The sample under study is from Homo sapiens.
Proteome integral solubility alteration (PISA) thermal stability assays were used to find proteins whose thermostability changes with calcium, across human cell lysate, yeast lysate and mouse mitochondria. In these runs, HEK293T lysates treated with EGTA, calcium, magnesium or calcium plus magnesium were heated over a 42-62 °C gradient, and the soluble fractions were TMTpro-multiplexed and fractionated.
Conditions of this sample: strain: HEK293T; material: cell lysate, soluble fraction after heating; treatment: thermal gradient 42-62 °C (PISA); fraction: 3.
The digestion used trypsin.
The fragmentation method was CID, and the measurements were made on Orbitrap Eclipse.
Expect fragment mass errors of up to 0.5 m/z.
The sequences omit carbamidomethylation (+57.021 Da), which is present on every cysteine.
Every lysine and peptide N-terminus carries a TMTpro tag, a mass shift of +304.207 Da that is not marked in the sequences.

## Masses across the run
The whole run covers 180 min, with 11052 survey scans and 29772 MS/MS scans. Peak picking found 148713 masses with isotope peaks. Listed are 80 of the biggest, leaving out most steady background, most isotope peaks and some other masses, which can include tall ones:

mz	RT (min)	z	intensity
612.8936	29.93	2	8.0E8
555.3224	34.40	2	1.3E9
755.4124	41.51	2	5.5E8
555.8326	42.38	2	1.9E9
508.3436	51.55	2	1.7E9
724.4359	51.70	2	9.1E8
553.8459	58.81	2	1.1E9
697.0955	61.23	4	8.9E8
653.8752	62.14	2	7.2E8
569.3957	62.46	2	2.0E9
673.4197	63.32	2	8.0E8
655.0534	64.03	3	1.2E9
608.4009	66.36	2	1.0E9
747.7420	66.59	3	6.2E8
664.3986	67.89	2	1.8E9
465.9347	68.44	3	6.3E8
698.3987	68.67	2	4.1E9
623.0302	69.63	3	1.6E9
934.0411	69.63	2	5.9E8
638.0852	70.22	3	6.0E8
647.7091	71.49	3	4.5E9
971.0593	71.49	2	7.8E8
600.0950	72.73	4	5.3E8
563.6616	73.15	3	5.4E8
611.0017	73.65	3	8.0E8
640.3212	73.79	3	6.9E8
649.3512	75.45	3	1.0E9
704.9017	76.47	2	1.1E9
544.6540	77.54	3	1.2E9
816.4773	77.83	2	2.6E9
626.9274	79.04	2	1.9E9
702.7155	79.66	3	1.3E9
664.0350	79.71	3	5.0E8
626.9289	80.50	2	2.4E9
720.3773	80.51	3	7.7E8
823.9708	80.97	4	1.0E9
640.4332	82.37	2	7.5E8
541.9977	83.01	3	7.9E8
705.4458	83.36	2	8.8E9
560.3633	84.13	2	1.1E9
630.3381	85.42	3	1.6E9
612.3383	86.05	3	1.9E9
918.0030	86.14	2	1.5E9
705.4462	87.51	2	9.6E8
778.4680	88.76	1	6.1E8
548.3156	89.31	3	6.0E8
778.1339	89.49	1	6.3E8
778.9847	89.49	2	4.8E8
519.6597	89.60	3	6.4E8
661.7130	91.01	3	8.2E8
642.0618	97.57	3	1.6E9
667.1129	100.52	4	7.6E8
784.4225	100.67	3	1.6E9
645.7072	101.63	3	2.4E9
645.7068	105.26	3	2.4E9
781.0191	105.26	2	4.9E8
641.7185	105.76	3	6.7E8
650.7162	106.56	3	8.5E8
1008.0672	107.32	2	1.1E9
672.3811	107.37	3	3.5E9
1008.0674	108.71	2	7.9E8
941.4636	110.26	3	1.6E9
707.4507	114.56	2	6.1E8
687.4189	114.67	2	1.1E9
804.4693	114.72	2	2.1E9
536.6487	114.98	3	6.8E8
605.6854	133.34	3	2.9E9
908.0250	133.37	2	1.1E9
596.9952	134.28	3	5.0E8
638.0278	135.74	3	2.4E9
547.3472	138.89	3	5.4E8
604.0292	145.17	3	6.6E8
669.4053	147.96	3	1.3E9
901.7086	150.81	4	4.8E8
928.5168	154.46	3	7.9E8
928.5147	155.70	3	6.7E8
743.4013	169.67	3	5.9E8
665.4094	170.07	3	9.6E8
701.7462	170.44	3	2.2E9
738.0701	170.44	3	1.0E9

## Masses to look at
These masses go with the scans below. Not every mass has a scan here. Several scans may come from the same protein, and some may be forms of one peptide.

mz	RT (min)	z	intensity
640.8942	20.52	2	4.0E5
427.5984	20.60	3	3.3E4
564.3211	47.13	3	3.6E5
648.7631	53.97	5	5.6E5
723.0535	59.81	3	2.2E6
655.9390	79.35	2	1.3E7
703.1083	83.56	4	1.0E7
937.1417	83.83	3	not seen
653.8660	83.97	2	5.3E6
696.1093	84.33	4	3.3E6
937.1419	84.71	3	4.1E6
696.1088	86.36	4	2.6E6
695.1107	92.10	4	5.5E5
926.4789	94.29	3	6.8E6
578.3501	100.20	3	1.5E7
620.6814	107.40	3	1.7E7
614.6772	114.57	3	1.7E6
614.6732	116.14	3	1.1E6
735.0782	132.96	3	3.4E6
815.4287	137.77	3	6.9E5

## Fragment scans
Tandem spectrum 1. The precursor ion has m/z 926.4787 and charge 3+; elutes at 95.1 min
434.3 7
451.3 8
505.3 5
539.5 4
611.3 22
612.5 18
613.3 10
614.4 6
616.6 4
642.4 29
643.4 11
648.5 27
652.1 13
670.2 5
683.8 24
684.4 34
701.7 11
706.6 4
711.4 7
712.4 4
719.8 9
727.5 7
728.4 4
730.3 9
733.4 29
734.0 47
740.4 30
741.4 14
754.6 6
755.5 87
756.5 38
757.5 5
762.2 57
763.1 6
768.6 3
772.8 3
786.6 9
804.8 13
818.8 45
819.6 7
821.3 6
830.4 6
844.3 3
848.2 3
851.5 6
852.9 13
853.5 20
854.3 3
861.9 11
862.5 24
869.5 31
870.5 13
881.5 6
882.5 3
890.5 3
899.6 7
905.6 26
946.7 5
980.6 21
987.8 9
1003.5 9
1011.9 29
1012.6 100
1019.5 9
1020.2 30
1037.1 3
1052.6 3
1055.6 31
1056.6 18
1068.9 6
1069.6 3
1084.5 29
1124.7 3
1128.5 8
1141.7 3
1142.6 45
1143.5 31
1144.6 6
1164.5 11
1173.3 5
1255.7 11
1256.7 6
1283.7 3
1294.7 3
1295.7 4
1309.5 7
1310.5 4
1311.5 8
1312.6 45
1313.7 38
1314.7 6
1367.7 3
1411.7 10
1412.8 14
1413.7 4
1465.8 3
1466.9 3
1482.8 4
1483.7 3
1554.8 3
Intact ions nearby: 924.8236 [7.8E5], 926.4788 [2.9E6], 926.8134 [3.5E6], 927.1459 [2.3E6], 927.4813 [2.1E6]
Assignments: 451.3 = y1; 611.3 = y2; 740.4 = y3; 869.5 = y4; 1055.6 = y5; 1142.6 = y6; 1255.7 = y7; 1312.6 = y8; 1411.7 = y9; 1482.8 = y10; 1011.9 = y16^2+; 434.3 = b1; 505.3 = b2; 642.4 = b3; 755.5 = b4; 648.5 = b10^2+; 683.8 = b11^2+; 1465.8 = b12; 762.2 = b13^2+; 818.8 = b14^2+; 861.9 = b15^2+; 1019.5 = b17^2+; 1084.5 = b18^2+; 1294.7 = y8-H2O; 727.5 = a4; 643.4 = b3 M+1; 741.4 = y3 M+1; 756.5 = b4 M+1; 870.5 = y4 M+1; 1056.6 = y5 M+1; 1143.5 = y6 M+1; 1256.7 = y7 M+1; 1313.7 = y8 M+1; 1466.9 = b12 M+1; 1483.7 = y10 M+1
Assignment: EAHLPPGAM[+15.9949]AAVGLSWEECK
Match confidence: 0.99
Other candidates: none in contention

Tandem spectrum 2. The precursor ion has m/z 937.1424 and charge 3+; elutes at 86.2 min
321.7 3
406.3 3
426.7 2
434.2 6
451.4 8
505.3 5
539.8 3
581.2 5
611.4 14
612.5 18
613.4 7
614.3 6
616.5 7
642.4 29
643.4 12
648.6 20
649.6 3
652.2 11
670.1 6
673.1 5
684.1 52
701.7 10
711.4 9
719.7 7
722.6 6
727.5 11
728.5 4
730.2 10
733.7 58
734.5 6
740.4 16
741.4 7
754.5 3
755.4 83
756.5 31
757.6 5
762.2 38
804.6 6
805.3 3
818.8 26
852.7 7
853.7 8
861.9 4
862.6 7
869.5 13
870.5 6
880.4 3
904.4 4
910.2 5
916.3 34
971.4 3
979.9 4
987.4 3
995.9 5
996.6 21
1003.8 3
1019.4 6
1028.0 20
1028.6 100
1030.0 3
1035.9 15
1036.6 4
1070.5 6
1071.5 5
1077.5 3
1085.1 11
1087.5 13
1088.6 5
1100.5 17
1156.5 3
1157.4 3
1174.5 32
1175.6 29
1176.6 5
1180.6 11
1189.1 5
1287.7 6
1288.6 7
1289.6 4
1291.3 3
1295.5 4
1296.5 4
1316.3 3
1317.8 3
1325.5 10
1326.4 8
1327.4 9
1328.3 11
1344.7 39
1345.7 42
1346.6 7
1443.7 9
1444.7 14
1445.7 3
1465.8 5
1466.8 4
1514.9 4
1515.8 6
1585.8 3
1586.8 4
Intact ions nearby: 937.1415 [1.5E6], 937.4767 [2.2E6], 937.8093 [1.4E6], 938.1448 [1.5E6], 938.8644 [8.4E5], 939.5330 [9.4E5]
Against scan 1, this peptide measures about 31.99 Da heavier. Shared peaks include that scan's b11^2+, b12, b13^2+, b14^2+, y1, y2, y3 and y4. Shifted by that mass, divided by the ion's charge: that scan's b17^2+ to 1035.9, b18^2+ to 1100.5, y5 to 1087.5, y6 to 1174.5, y7 to 1287.7.
Assignments: 451.4 = y1; 611.4 = y2; 740.4 = y3; 869.5 = y4; 1087.5 = y5; 1174.5 = y6; 1287.7 = y7; 1344.7 = y8; 1443.7 = y9; 1514.9 = y10; 1585.8 = y11; 1028.0 = y16^2+; 505.3 = b2; 642.4 = b3; 321.7 = b3^2+; 755.4 = b4; 852.7 = b5; 648.6 = b10^2+; 684.1 = b11^2+; 1465.8 = b12; 733.7 = b12^2+; 762.2 = b13^2+; 818.8 = b14^2+; 1035.9 = b17^2+; 1100.5 = b18^2+; 1070.5 = y5-NH3; 1156.5 = y6-H2O; 406.3 = a1; 727.5 = a4; 643.4 = b3 M+1; 741.4 = y3 M+1; 756.5 = b4 M+1; 870.5 = y4 M+1; 1071.5 = y5-NH3 M+1; 1088.6 = y5 M+1; 1175.6 = y6 M+1; 1466.8 = b12 M+1
Assignment: EAHLPPGAM[+15.9949]AAVGLSW[+31.9898]EECK
Match confidence: 0.80
Other candidates: EAHLPP[+15.9949]GAMAAVGLSW[+31.9898]EECK (0.10)
These differ only in where the modification sits.

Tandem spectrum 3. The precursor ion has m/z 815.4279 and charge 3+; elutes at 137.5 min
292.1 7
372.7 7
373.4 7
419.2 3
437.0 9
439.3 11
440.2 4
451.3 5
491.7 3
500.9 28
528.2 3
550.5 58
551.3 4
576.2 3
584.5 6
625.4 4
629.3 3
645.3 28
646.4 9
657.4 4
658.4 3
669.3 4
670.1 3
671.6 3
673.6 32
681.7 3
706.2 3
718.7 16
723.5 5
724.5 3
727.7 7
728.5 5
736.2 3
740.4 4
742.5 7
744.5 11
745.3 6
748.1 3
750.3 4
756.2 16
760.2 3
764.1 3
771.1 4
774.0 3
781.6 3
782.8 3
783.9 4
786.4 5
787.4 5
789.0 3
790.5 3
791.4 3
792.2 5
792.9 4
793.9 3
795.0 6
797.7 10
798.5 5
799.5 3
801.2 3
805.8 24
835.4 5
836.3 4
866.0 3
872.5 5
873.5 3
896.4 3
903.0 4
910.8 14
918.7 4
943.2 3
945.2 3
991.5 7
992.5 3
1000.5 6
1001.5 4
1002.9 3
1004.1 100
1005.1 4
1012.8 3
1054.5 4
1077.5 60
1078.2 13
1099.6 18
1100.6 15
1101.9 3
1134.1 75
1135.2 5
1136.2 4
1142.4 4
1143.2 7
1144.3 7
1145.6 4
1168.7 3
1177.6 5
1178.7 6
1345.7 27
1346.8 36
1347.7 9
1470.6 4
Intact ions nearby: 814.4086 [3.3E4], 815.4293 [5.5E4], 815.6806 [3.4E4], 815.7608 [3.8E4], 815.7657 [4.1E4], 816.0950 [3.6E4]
Assignments: 292.1 = y2; 439.3 = y3; 835.4 = y6; 991.5 = y7; 1177.6 = y9; 1345.7 = y11; 673.6 = y11^2+; 419.2 = b2; 645.3 = b4; 744.5 = b5; 872.5 = b6; 437.0 = b6^2+; 1000.5 = b7; 500.9 = b7^2+; 1099.6 = b8; 550.5 = b8^2+; 805.8 = b13^2+; 910.8 = b15^2+; 1077.5 = b17^2+; 718.7 = b12-H2O^2+; 440.2 = y3 M+1; 646.4 = b4 M+1; 745.3 = b5 M+1; 873.5 = b6 M+1; 992.5 = y7 M+1; 1001.5 = b7 M+1; 1100.6 = b8 M+1
Assignment: GGPEVQQVPAGERPLWFIC
Match confidence: 0.99
Other candidates: none in contention

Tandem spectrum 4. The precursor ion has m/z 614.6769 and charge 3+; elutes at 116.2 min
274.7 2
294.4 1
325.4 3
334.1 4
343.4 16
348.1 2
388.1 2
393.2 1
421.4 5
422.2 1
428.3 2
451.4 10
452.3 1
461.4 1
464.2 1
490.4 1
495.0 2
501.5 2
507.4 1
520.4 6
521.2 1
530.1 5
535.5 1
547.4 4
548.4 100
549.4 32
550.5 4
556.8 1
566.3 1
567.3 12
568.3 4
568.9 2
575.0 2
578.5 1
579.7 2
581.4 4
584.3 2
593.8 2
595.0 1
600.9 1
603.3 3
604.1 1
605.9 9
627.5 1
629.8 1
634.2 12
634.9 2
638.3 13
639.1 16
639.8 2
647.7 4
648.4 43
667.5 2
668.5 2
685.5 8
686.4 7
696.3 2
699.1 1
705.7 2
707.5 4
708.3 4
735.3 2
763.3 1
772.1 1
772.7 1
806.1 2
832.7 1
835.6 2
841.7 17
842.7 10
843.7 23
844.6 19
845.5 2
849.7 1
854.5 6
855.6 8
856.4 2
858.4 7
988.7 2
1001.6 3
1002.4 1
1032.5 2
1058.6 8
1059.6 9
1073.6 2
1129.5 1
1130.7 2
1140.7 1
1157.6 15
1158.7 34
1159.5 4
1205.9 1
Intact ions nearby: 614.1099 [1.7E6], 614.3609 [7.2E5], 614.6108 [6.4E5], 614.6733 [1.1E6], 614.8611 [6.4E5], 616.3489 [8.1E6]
Assignments: 451.4 = y1; 548.4 = y2; 685.5 = y3; 343.4 = y3^2+; 841.7 = y5; 421.4 = y5^2+; 495.0 = y6^2+; 567.3 = b2; 707.5 = b4; 854.5 = b5; 1001.6 = b6; 501.5 = b6^2+; 1058.6 = b7; 1157.6 = b8; 668.5 = y3-NH3; 638.3 = b3 or y9^2+; 549.4 = y2 M+1; 568.3 = b2 M+1; 842.7 = y5 M+1; 1002.4 = b6 M+1
Assignment: FDAS[-18.0106]FFGVHPK
Match confidence: 0.85
Other candidates: none in contention

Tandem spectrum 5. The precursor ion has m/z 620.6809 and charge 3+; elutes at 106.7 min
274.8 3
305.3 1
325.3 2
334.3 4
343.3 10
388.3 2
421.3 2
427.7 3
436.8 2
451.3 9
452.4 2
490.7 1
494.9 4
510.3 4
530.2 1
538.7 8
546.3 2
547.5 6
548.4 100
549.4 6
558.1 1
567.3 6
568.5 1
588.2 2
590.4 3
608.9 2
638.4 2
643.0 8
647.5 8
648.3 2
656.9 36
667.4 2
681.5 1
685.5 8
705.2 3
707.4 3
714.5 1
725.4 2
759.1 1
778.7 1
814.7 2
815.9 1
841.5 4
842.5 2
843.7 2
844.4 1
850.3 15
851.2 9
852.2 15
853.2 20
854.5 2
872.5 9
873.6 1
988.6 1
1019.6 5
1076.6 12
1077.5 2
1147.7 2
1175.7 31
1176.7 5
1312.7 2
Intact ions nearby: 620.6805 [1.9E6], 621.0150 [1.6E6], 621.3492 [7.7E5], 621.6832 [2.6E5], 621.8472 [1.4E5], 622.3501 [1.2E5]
Compared with scan 4, this peptide measures about 18.01 Da heavier. The peaks in common include scan 4's b2, y1, y2, y3, y3^2+, y5, y5^2+ and y6^2+. Moved by the same mass, divided by the ion's charge: that scan's b4 to 725.4, b5 to 872.5, b6 to 1019.6, b6^2+ to 510.3, b7 to 1076.6.
Assignments: 451.3 = y1; 548.4 = y2; 274.8 = y2^2+; 685.5 = y3; 343.3 = y3^2+; 841.5 = y5; 421.3 = y5^2+; 494.9 = y6^2+; 647.5 = y9^2+; 567.3 = b2; 725.4 = b4; 872.5 = b5; 1019.6 = b6; 510.3 = b6^2+; 1076.6 = b7; 538.7 = b7^2+; 1175.7 = b8; 1312.7 = b9; 656.9 = b9^2+; 667.4 = y3-H2O; 707.4 = b4-H2O; 427.7 = b5-H2O^2+; 568.5 = b2 M+1; 842.5 = y5 M+1; 873.6 = b5 M+1; 1077.5 = b7 M+1; 1176.7 = b8 M+1
Assignment: FDASFFGVHPK
Match confidence: 0.99
Other candidates: none in contention

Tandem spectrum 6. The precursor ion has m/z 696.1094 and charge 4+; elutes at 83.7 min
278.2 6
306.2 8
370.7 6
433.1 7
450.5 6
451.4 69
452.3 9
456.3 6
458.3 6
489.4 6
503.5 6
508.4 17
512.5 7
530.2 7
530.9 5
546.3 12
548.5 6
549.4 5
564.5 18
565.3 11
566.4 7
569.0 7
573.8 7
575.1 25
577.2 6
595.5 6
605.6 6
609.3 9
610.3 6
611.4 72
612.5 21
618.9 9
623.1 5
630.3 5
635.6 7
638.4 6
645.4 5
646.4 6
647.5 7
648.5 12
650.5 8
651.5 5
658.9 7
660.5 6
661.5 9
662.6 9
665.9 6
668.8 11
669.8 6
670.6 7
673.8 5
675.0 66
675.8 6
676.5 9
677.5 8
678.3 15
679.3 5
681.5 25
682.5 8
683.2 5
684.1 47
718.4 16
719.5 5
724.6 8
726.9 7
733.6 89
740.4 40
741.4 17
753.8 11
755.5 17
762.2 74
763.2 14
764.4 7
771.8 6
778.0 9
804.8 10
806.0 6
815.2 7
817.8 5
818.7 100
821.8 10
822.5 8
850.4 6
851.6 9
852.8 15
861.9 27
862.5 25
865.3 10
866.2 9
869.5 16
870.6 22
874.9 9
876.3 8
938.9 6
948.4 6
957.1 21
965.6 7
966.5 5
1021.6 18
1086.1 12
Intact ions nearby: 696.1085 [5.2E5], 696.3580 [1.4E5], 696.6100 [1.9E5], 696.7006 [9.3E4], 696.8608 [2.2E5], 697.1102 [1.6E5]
Against scan 1, the neutral mass is about 3.99 Da heavier. Shared peaks include scan 1's b11^2+, b13^2+, b14^2+, b15^2+, y1, y2, y3 and y4. Shifted by that mass, divided by the ion's charge: scan 1's b17^2+ to 1021.6, b18^2+ to 1086.1.
Assignments: 451.4 = y1; 611.4 = y2; 306.2 = y2^2+; 740.4 = y3; 869.5 = y4; 965.6 = y15^2+; 755.5 = b4; 648.5 = b10^2+; 684.1 = b11^2+; 733.6 = b12^2+; 762.2 = b13^2+; 818.7 = b14^2+; 861.9 = b15^2+; 1021.6 = b17^2+; 1086.1 = b18^2+; 675.0 = b11-H2O^2+; 452.3 = y1 M+1; 612.5 = y2 M+1; 741.4 = y3 M+1
Assignment: EAHLPPGAM[+15.9949]AAVGLSW[+3.9949]EECK
Match confidence: 0.75
Other candidates: EAHLPP[+15.9949]GAMAAVGLSW[+3.9949]EECK (0.15)
These differ only in where the modification sits.

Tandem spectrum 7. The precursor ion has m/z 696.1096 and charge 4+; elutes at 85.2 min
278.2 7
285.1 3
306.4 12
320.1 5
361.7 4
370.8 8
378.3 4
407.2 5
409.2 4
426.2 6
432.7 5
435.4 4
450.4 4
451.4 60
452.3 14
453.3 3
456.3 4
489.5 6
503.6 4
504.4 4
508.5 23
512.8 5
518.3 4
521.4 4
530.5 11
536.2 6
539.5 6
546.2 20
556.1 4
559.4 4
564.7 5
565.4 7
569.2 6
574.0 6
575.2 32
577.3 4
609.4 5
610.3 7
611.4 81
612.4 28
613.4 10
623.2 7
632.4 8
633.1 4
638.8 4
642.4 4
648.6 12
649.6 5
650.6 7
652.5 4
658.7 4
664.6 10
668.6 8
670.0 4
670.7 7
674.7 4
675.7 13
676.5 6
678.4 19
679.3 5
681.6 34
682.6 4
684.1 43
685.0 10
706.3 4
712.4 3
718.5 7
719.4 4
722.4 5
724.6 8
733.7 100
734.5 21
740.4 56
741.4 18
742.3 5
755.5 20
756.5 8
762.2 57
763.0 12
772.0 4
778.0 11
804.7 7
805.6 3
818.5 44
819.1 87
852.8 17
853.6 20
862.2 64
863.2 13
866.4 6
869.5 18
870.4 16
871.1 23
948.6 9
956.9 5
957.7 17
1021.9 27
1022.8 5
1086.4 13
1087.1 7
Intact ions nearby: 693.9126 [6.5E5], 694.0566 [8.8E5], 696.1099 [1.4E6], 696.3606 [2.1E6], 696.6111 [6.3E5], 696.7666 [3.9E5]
Relative to scan 1, the neutral mass is about 4.00 Da heavier. Shared peaks include that scan's b11^2+, b13^2+, b14^2+, b15^2+, y1, y2, y3 and y4. Moved by the same mass, divided by the ion's charge: that scan's b17^2+ to 1021.9, b18^2+ to 1086.4.
Assignments: 451.4 = y1; 611.4 = y2; 306.4 = y2^2+; 740.4 = y3; 370.8 = y3^2+; 869.5 = y4; 642.4 = b3; 755.5 = b4; 648.6 = b10^2+; 684.1 = b11^2+; 733.7 = b12^2+; 762.2 = b13^2+; 818.5 = b14^2+; 862.2 = b15^2+; 1021.9 = b17^2+; 1086.4 = b18^2+; 722.4 = y3-H2O; 724.6 = b12-H2O^2+; 530.5 = y5^2+ or b8-H2O^2+; 452.3 = y1 M+1; 612.4 = y2 M+1; 741.4 = y3 M+1; 756.5 = b4 M+1
Assignment: EAHLPPGAM[+15.9949]AAVGLSW[+3.9949]EECK
Match confidence: 0.85
Other candidates: EAHLPP[+15.9949]GAMAAVGLSW[+3.9949]EECK (0.05)
These differ only in where the modification sits.

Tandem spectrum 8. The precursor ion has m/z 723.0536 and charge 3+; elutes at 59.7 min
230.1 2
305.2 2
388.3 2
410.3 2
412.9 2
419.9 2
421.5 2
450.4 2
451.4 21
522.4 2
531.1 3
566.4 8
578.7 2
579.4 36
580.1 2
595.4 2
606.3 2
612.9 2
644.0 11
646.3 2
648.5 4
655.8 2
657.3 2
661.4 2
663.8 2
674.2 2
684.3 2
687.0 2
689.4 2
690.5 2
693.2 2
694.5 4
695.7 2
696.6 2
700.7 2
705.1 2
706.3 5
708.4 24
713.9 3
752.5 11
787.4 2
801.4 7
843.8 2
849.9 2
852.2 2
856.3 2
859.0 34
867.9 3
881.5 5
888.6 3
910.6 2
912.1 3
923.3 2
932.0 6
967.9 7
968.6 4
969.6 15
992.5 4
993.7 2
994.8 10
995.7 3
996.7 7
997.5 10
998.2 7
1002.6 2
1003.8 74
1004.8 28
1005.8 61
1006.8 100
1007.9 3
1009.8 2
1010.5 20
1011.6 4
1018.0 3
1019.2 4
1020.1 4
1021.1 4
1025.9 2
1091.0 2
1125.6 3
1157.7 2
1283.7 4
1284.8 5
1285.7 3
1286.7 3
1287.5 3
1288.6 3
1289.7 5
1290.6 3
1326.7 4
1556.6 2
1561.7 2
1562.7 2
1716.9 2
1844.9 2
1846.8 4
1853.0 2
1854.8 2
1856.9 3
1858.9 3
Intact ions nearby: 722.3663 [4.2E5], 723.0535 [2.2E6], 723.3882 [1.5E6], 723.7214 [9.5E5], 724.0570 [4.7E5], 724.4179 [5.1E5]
Assignments: 451.4 = y1; 566.4 = y2; 752.5 = y3; 881.5 = y4; 1010.5 = y5; 1125.6 = y6; 888.6 = y8^2+; 412.9 = b2^2+; 1157.7 = b4; 579.4 = b4^2+; 644.0 = b5^2+; 708.4 = b6^2+; 801.4 = b7^2+; 1716.9 = b8; 859.0 = b8^2+; 1011.6 = y5 M+1
Assignment: SKW[+31.9898]DEEWDK
Match confidence: 0.90
Other candidates: none in contention

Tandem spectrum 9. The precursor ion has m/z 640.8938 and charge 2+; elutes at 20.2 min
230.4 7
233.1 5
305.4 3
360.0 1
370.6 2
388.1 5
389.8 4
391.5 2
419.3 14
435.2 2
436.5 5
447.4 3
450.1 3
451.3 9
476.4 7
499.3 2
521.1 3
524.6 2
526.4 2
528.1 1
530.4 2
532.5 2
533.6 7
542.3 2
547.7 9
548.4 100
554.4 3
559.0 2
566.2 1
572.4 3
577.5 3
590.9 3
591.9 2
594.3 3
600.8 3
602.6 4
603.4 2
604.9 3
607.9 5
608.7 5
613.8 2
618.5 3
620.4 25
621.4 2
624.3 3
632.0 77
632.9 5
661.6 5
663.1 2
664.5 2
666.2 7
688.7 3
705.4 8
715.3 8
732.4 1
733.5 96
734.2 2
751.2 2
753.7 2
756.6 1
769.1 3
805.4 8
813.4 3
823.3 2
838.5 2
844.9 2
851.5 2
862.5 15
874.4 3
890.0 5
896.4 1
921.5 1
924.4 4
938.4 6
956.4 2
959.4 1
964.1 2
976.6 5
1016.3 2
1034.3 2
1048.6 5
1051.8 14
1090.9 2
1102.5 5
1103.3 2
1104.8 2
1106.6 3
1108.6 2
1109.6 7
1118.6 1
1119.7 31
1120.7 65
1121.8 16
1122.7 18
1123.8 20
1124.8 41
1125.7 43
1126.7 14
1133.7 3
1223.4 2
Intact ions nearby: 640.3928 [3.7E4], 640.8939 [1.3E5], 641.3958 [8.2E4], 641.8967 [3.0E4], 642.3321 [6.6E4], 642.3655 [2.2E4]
Assignments: 451.3 = y1; 548.4 = y2; 661.6 = y3; 862.5 = y6; 419.3 = b1; 476.4 = b2; 620.4 = b4; 733.5 = b5; 715.3 = b5-H2O; 813.4 = b6-NH3; 705.4 = a5; 632.0 = prec-H2O^2+; 621.4 = b4 M+1
Assignment: NGGSIPK
Match confidence: 0.98
Other candidates: none in contention

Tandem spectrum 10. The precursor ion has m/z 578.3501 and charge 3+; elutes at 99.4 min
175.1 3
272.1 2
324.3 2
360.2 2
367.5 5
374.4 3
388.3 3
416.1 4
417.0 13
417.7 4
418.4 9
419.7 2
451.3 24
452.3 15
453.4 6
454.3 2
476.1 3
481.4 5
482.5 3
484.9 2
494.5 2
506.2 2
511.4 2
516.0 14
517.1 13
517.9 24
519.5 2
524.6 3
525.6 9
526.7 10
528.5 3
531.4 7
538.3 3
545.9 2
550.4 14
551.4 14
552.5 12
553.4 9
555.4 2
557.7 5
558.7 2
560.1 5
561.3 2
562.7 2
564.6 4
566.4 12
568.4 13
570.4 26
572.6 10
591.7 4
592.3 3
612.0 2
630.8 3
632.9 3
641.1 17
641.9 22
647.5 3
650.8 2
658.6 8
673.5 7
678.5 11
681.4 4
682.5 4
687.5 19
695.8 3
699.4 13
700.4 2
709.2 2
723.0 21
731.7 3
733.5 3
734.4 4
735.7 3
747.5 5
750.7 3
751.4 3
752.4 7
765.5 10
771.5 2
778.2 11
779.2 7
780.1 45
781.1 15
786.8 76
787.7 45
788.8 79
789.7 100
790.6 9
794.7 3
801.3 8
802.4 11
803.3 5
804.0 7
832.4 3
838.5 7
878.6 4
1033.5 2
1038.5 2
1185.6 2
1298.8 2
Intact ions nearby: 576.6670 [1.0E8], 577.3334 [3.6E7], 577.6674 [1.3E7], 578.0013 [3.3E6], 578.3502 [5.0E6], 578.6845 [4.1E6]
Assignments: 175.1 = y1; 360.2 = y3; 570.4 = y5; 699.4 = y6; 484.9 = y8^2+; 528.5 = y9^2+; 658.6 = y11^2+; 418.4 = b1; 531.4 = b2; 678.5 = b3; 765.5 = b4; 878.6 = b5; 517.9 = b6^2+; 687.5 = b9^2+; 723.0 = b10^2+; 780.1 = b11^2+; 747.5 = b4-H2O; 572.6 = prec-H2O^3+; 700.4 = y6 M+1
Assignment: ILFSIREPIANR
Match confidence: 0.99
Other candidates: none in contention

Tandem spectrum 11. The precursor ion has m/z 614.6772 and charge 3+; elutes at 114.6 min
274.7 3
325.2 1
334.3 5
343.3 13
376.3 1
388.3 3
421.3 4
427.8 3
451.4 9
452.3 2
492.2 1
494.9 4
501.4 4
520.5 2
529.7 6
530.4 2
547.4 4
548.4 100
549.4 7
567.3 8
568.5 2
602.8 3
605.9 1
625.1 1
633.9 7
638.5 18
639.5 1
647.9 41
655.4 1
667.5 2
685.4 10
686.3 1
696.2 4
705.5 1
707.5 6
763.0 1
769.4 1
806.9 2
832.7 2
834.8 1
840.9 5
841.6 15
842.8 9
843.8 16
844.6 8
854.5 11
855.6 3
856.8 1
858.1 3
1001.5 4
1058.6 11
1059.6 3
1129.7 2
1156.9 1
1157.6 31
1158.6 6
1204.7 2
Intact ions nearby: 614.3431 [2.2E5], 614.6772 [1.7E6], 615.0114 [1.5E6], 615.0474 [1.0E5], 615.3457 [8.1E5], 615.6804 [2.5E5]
Same precursor as scan 4, but 2 min earlier. Shared peaks include scan 4's b8, y1, y2, y3, y3^2+, y5, y5^2+ and y6^2+.
Assignments: 451.4 = y1; 548.4 = y2; 274.7 = y2^2+; 685.4 = y3; 343.3 = y3^2+; 841.6 = y5; 421.3 = y5^2+; 494.9 = y6^2+; 602.8 = y8^2+; 567.3 = b2; 707.5 = b4; 854.5 = b5; 427.8 = b5^2+; 1001.5 = b6; 501.4 = b6^2+; 1058.6 = b7; 529.7 = b7^2+; 1157.6 = b8; 647.9 = b9^2+; 638.5 = y9^2+ or b3; 568.5 = b2 M+1; 686.3 = y3 M+1; 842.8 = y5 M+1; 855.6 = b5 M+1; 1059.6 = b7 M+1; 1158.6 = b8 M+1
Assignment: FDAS[-18.0106]FFGVHPK
Match confidence: 0.90
Other candidates: none in contention

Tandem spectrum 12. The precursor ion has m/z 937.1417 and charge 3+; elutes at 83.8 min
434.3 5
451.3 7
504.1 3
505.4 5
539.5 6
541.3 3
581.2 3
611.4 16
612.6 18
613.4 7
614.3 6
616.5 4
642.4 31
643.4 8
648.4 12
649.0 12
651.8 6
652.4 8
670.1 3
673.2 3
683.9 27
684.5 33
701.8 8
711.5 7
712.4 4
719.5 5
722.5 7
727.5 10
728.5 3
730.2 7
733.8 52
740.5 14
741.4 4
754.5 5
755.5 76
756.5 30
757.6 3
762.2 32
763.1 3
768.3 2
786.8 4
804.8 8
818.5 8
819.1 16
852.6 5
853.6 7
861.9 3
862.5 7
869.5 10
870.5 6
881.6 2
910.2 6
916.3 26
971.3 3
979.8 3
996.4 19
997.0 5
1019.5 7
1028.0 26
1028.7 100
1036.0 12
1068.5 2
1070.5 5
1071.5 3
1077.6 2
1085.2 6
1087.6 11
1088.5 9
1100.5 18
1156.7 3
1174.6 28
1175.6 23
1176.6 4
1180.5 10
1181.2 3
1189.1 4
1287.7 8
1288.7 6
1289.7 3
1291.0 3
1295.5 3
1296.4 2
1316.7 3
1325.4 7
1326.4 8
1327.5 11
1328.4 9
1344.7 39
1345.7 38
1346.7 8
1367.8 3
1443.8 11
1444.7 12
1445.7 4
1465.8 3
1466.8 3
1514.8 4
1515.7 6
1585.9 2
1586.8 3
Relative to scan 1, the neutral mass is about 31.99 Da heavier. The peaks in common include scan 1's b11^2+, b12, b13^2+, b14^2+, y1, y2, y3 and y4. Shifted by that mass: scan 1's y5 to 1087.6, y6 to 1174.6, y7 to 1287.7, y8 to 1344.7, y9 to 1443.8.
Assignments: 451.3 = y1; 611.4 = y2; 740.5 = y3; 869.5 = y4; 1087.6 = y5; 1174.6 = y6; 1287.7 = y7; 1344.7 = y8; 1443.8 = y9; 1514.8 = y10; 1585.9 = y11; 1028.0 = y16^2+; 505.4 = b2; 642.4 = b3; 755.5 = b4; 852.6 = b5; 1077.6 = b8; 648.4 = b10^2+; 683.9 = b11^2+; 1465.8 = b12; 733.8 = b12^2+; 762.2 = b13^2+; 818.5 = b14^2+; 1036.0 = b17^2+; 1070.5 = y5-NH3; 1156.7 = y6-H2O; 727.5 = a4; 1180.5 = b19^2+ or y19-NH3^2+; 643.4 = b3 M+1; 741.4 = y3 M+1; 756.5 = b4 M+1; 870.5 = y4 M+1; 1071.5 = y5-NH3 M+1; 1088.5 = y5 M+1; 1175.6 = y6 M+1; 1288.7 = y7 M+1; 1345.7 = y8 M+1; 1444.7 = y9 M+1; 1466.8 = b12 M+1
Assignment: EAHLPPGAM[+15.9949]AAVGLSW[+31.9898]EECK
Match confidence: 0.85
Other candidates: none in contention

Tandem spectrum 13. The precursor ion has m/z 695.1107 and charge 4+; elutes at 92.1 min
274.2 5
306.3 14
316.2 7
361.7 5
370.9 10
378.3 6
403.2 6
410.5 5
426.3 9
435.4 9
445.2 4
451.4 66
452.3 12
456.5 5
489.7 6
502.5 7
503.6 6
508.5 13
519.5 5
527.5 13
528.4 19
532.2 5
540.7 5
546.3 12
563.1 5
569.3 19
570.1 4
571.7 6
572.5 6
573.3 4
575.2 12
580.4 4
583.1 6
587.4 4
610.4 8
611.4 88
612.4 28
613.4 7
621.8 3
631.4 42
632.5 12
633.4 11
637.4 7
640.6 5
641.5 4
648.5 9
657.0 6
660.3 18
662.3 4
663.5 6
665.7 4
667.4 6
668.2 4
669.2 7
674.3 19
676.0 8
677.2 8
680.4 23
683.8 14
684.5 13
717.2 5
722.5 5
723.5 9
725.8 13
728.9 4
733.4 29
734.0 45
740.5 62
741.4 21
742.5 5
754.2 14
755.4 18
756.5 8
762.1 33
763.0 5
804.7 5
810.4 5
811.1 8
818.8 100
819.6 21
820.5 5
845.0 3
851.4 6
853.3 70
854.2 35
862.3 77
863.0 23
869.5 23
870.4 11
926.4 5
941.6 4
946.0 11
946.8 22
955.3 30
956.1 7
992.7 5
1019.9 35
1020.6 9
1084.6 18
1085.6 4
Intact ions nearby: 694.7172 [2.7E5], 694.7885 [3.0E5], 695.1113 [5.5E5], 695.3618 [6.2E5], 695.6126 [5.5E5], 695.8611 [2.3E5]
Same neutral mass as scan 1, in a different charge state, but 3 min earlier. Shared peaks include that scan's b13^2+, b14^2+, b15^2+, b17^2+, y1, y2, y3 and y4.
Assignments: 451.4 = y1; 611.4 = y2; 306.3 = y2^2+; 740.5 = y3; 370.9 = y3^2+; 869.5 = y4; 435.4 = y4^2+; 528.4 = y5^2+; 755.4 = b4; 648.5 = b10^2+; 683.8 = b11^2+; 762.1 = b13^2+; 818.8 = b14^2+; 862.3 = b15^2+; 955.3 = b16^2+; 1019.9 = b17^2+; 722.5 = y3-H2O; 946.0 = b16-H2O^2+; 452.3 = y1 M+1; 612.4 = y2 M+1; 741.4 = y3 M+1; 756.5 = b4 M+1; 870.4 = y4 M+1
Assignment: EAHLPPGAM[+15.9949]AAVGLSWEECK
Match confidence: 0.99
Other candidates: none in contention

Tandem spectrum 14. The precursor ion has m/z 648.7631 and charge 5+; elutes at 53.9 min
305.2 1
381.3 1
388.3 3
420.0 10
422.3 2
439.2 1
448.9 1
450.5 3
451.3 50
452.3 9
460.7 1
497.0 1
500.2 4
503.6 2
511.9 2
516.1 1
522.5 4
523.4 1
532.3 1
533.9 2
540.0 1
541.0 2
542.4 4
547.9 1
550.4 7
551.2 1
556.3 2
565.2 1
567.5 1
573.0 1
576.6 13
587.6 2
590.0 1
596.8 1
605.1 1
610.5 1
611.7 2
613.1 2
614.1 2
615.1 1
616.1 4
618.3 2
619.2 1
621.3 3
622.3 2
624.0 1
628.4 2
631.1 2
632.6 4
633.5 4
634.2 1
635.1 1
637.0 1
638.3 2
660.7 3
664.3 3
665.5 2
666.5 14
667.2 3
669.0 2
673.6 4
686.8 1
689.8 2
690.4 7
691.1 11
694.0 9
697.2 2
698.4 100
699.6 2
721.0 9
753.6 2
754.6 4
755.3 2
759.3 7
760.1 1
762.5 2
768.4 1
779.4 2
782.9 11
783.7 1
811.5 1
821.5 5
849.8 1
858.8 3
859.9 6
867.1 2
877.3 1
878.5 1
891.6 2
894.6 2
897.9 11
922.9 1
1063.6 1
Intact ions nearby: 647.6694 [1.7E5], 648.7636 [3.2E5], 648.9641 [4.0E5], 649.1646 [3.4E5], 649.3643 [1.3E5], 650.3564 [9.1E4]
Assignments: 451.3 = y1; 550.4 = y2; 420.0 = b2^2+; 576.6 = b5^2+; 690.4 = b7^2+; 754.6 = b8^2+; 666.5 = b10^3+; 721.0 = b11^3+; 897.9 = b16^3+; 762.5 = y4-NH3; 782.9 = b9^2+ or b13^3+; 452.3 = y1 M+1; 551.2 = y2 M+1
Assignment: TKPSELDQGKYDADDNVK
Match confidence: 0.99
Other candidates: none in contention

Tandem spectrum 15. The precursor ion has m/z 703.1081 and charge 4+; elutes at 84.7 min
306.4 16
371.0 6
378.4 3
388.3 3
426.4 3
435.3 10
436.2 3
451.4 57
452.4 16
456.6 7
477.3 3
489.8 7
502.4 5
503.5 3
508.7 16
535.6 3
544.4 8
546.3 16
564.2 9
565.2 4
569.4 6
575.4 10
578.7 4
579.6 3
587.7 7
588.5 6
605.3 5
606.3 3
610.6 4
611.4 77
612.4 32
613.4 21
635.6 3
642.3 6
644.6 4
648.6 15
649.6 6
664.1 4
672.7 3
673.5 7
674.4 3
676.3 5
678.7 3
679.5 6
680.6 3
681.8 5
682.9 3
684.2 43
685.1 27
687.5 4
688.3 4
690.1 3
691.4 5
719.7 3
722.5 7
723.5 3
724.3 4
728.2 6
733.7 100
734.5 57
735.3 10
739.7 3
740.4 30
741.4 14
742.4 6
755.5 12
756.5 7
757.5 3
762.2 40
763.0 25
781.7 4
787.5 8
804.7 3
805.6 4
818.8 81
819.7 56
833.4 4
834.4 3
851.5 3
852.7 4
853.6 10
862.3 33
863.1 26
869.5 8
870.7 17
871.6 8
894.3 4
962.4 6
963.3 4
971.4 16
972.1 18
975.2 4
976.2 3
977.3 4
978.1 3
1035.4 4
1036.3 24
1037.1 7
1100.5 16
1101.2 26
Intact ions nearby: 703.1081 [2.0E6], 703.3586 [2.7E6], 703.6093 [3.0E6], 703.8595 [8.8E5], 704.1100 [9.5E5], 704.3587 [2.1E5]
The same neutral mass as scan 12, at another charge. Shared peaks include that scan's b11^2+, b12^2+, b13^2+, b14^2+, y1, y2, y3 and y4.
Assignments: 451.4 = y1; 611.4 = y2; 306.4 = y2^2+; 740.4 = y3; 869.5 = y4; 435.3 = y4^2+; 544.4 = y5^2+; 642.3 = b3; 755.5 = b4; 648.6 = b10^2+; 684.2 = b11^2+; 733.7 = b12^2+; 762.2 = b13^2+; 818.8 = b14^2+; 862.3 = b15^2+; 971.4 = b16^2+; 1100.5 = b18^2+; 477.3 = a2; 452.4 = y1 M+1; 612.4 = y2 M+1; 741.4 = y3 M+1; 756.5 = b4 M+1
Assignment: EAHLPPGAM[+15.9949]AAVGLSW[+31.9898]EECK
Match confidence: 0.70
Other candidates: EAHLPP[+15.9949]GAMAAVGLSW[+31.9898]EECK (0.20)
These differ only in where the modification sits.

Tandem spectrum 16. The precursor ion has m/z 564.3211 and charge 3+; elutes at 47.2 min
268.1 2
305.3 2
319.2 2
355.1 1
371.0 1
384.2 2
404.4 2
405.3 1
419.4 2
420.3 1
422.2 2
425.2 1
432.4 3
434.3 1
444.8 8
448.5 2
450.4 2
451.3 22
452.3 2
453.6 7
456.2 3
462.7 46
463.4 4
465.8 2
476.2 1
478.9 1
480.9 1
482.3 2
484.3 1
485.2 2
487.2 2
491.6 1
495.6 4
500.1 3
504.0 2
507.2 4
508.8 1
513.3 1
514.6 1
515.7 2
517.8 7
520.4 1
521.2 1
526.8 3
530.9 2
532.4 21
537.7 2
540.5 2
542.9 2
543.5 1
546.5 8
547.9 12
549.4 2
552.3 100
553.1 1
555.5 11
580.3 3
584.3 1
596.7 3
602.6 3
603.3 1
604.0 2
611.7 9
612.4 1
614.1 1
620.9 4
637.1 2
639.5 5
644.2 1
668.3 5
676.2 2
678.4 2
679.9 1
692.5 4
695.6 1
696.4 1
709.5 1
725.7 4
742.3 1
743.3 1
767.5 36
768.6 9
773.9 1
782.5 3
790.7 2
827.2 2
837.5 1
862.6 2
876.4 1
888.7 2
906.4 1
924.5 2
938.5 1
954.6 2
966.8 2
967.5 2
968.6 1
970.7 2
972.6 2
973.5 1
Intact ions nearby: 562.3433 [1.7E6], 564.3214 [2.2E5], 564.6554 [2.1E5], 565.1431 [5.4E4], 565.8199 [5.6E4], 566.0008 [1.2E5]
Assignments: 451.3 = y1; 552.3 = y2; 639.5 = y3; 462.7 = y6^2+; 668.3 = b3; 767.5 = b4; 526.8 = b7^2+; 620.9 = b9^2+; 611.7 = b9-H2O^2+; 452.3 = y1 M+1; 768.6 = b4 M+1
Assignment: SEFVPSTSTK
Match confidence: 0.99
Other candidates: none in contention

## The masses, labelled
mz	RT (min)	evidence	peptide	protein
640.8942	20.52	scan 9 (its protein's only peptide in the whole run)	NGGSIPK	CGGBP1 (rests on one peptide)
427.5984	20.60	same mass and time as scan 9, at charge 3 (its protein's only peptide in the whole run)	NGGSIPK	CGGBP1 (rests on one peptide)
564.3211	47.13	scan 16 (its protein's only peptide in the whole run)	SEFVPSTSTK	VPS13D (rests on one peptide)
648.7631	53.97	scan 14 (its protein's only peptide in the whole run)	TKPSELDQGKYDADDNVK	RABL2A (or a close relative) (rests on one peptide)
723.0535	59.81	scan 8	SKW[+31.9898]DEEWDK	CLINT1
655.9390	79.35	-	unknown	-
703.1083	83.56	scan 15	EAHLPPGAM[+15.9949]AAVGLSW[+31.9898]EECK (site uncertain)	FASN
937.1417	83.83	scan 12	EAHLPPGAM[+15.9949]AAVGLSW[+31.9898]EECK	FASN
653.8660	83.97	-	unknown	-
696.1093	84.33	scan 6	EAHLPPGAM[+15.9949]AAVGLSW[+3.9949]EECK (site uncertain)	FASN
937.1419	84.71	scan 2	EAHLPPGAM[+15.9949]AAVGLSW[+31.9898]EECK (site uncertain)	FASN
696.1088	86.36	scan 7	EAHLPPGAM[+15.9949]AAVGLSW[+3.9949]EECK (site uncertain)	FASN
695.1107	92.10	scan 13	EAHLPPGAM[+15.9949]AAVGLSWEECK	FASN
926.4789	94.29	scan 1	EAHLPPGAM[+15.9949]AAVGLSWEECK	FASN
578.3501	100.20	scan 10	ILFSIREPIANR	NADK2
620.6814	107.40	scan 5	FDASFFGVHPK	FASN
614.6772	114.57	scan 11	FDAS[-18.0106]FFGVHPK	FASN
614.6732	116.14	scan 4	FDAS[-18.0106]FFGVHPK	FASN
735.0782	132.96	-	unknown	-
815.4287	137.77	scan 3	GGPEVQQVPAGERPLWFIC	FASN

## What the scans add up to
- Scans 1, 2, 3, 4, 5, 6, 7, 11, 12, 13 and 15: 3 peptides of Fatty acid synthase (FASN, P49327). These scans cover residues 60-70, 478-496 and 612-631 of its 2511 residues.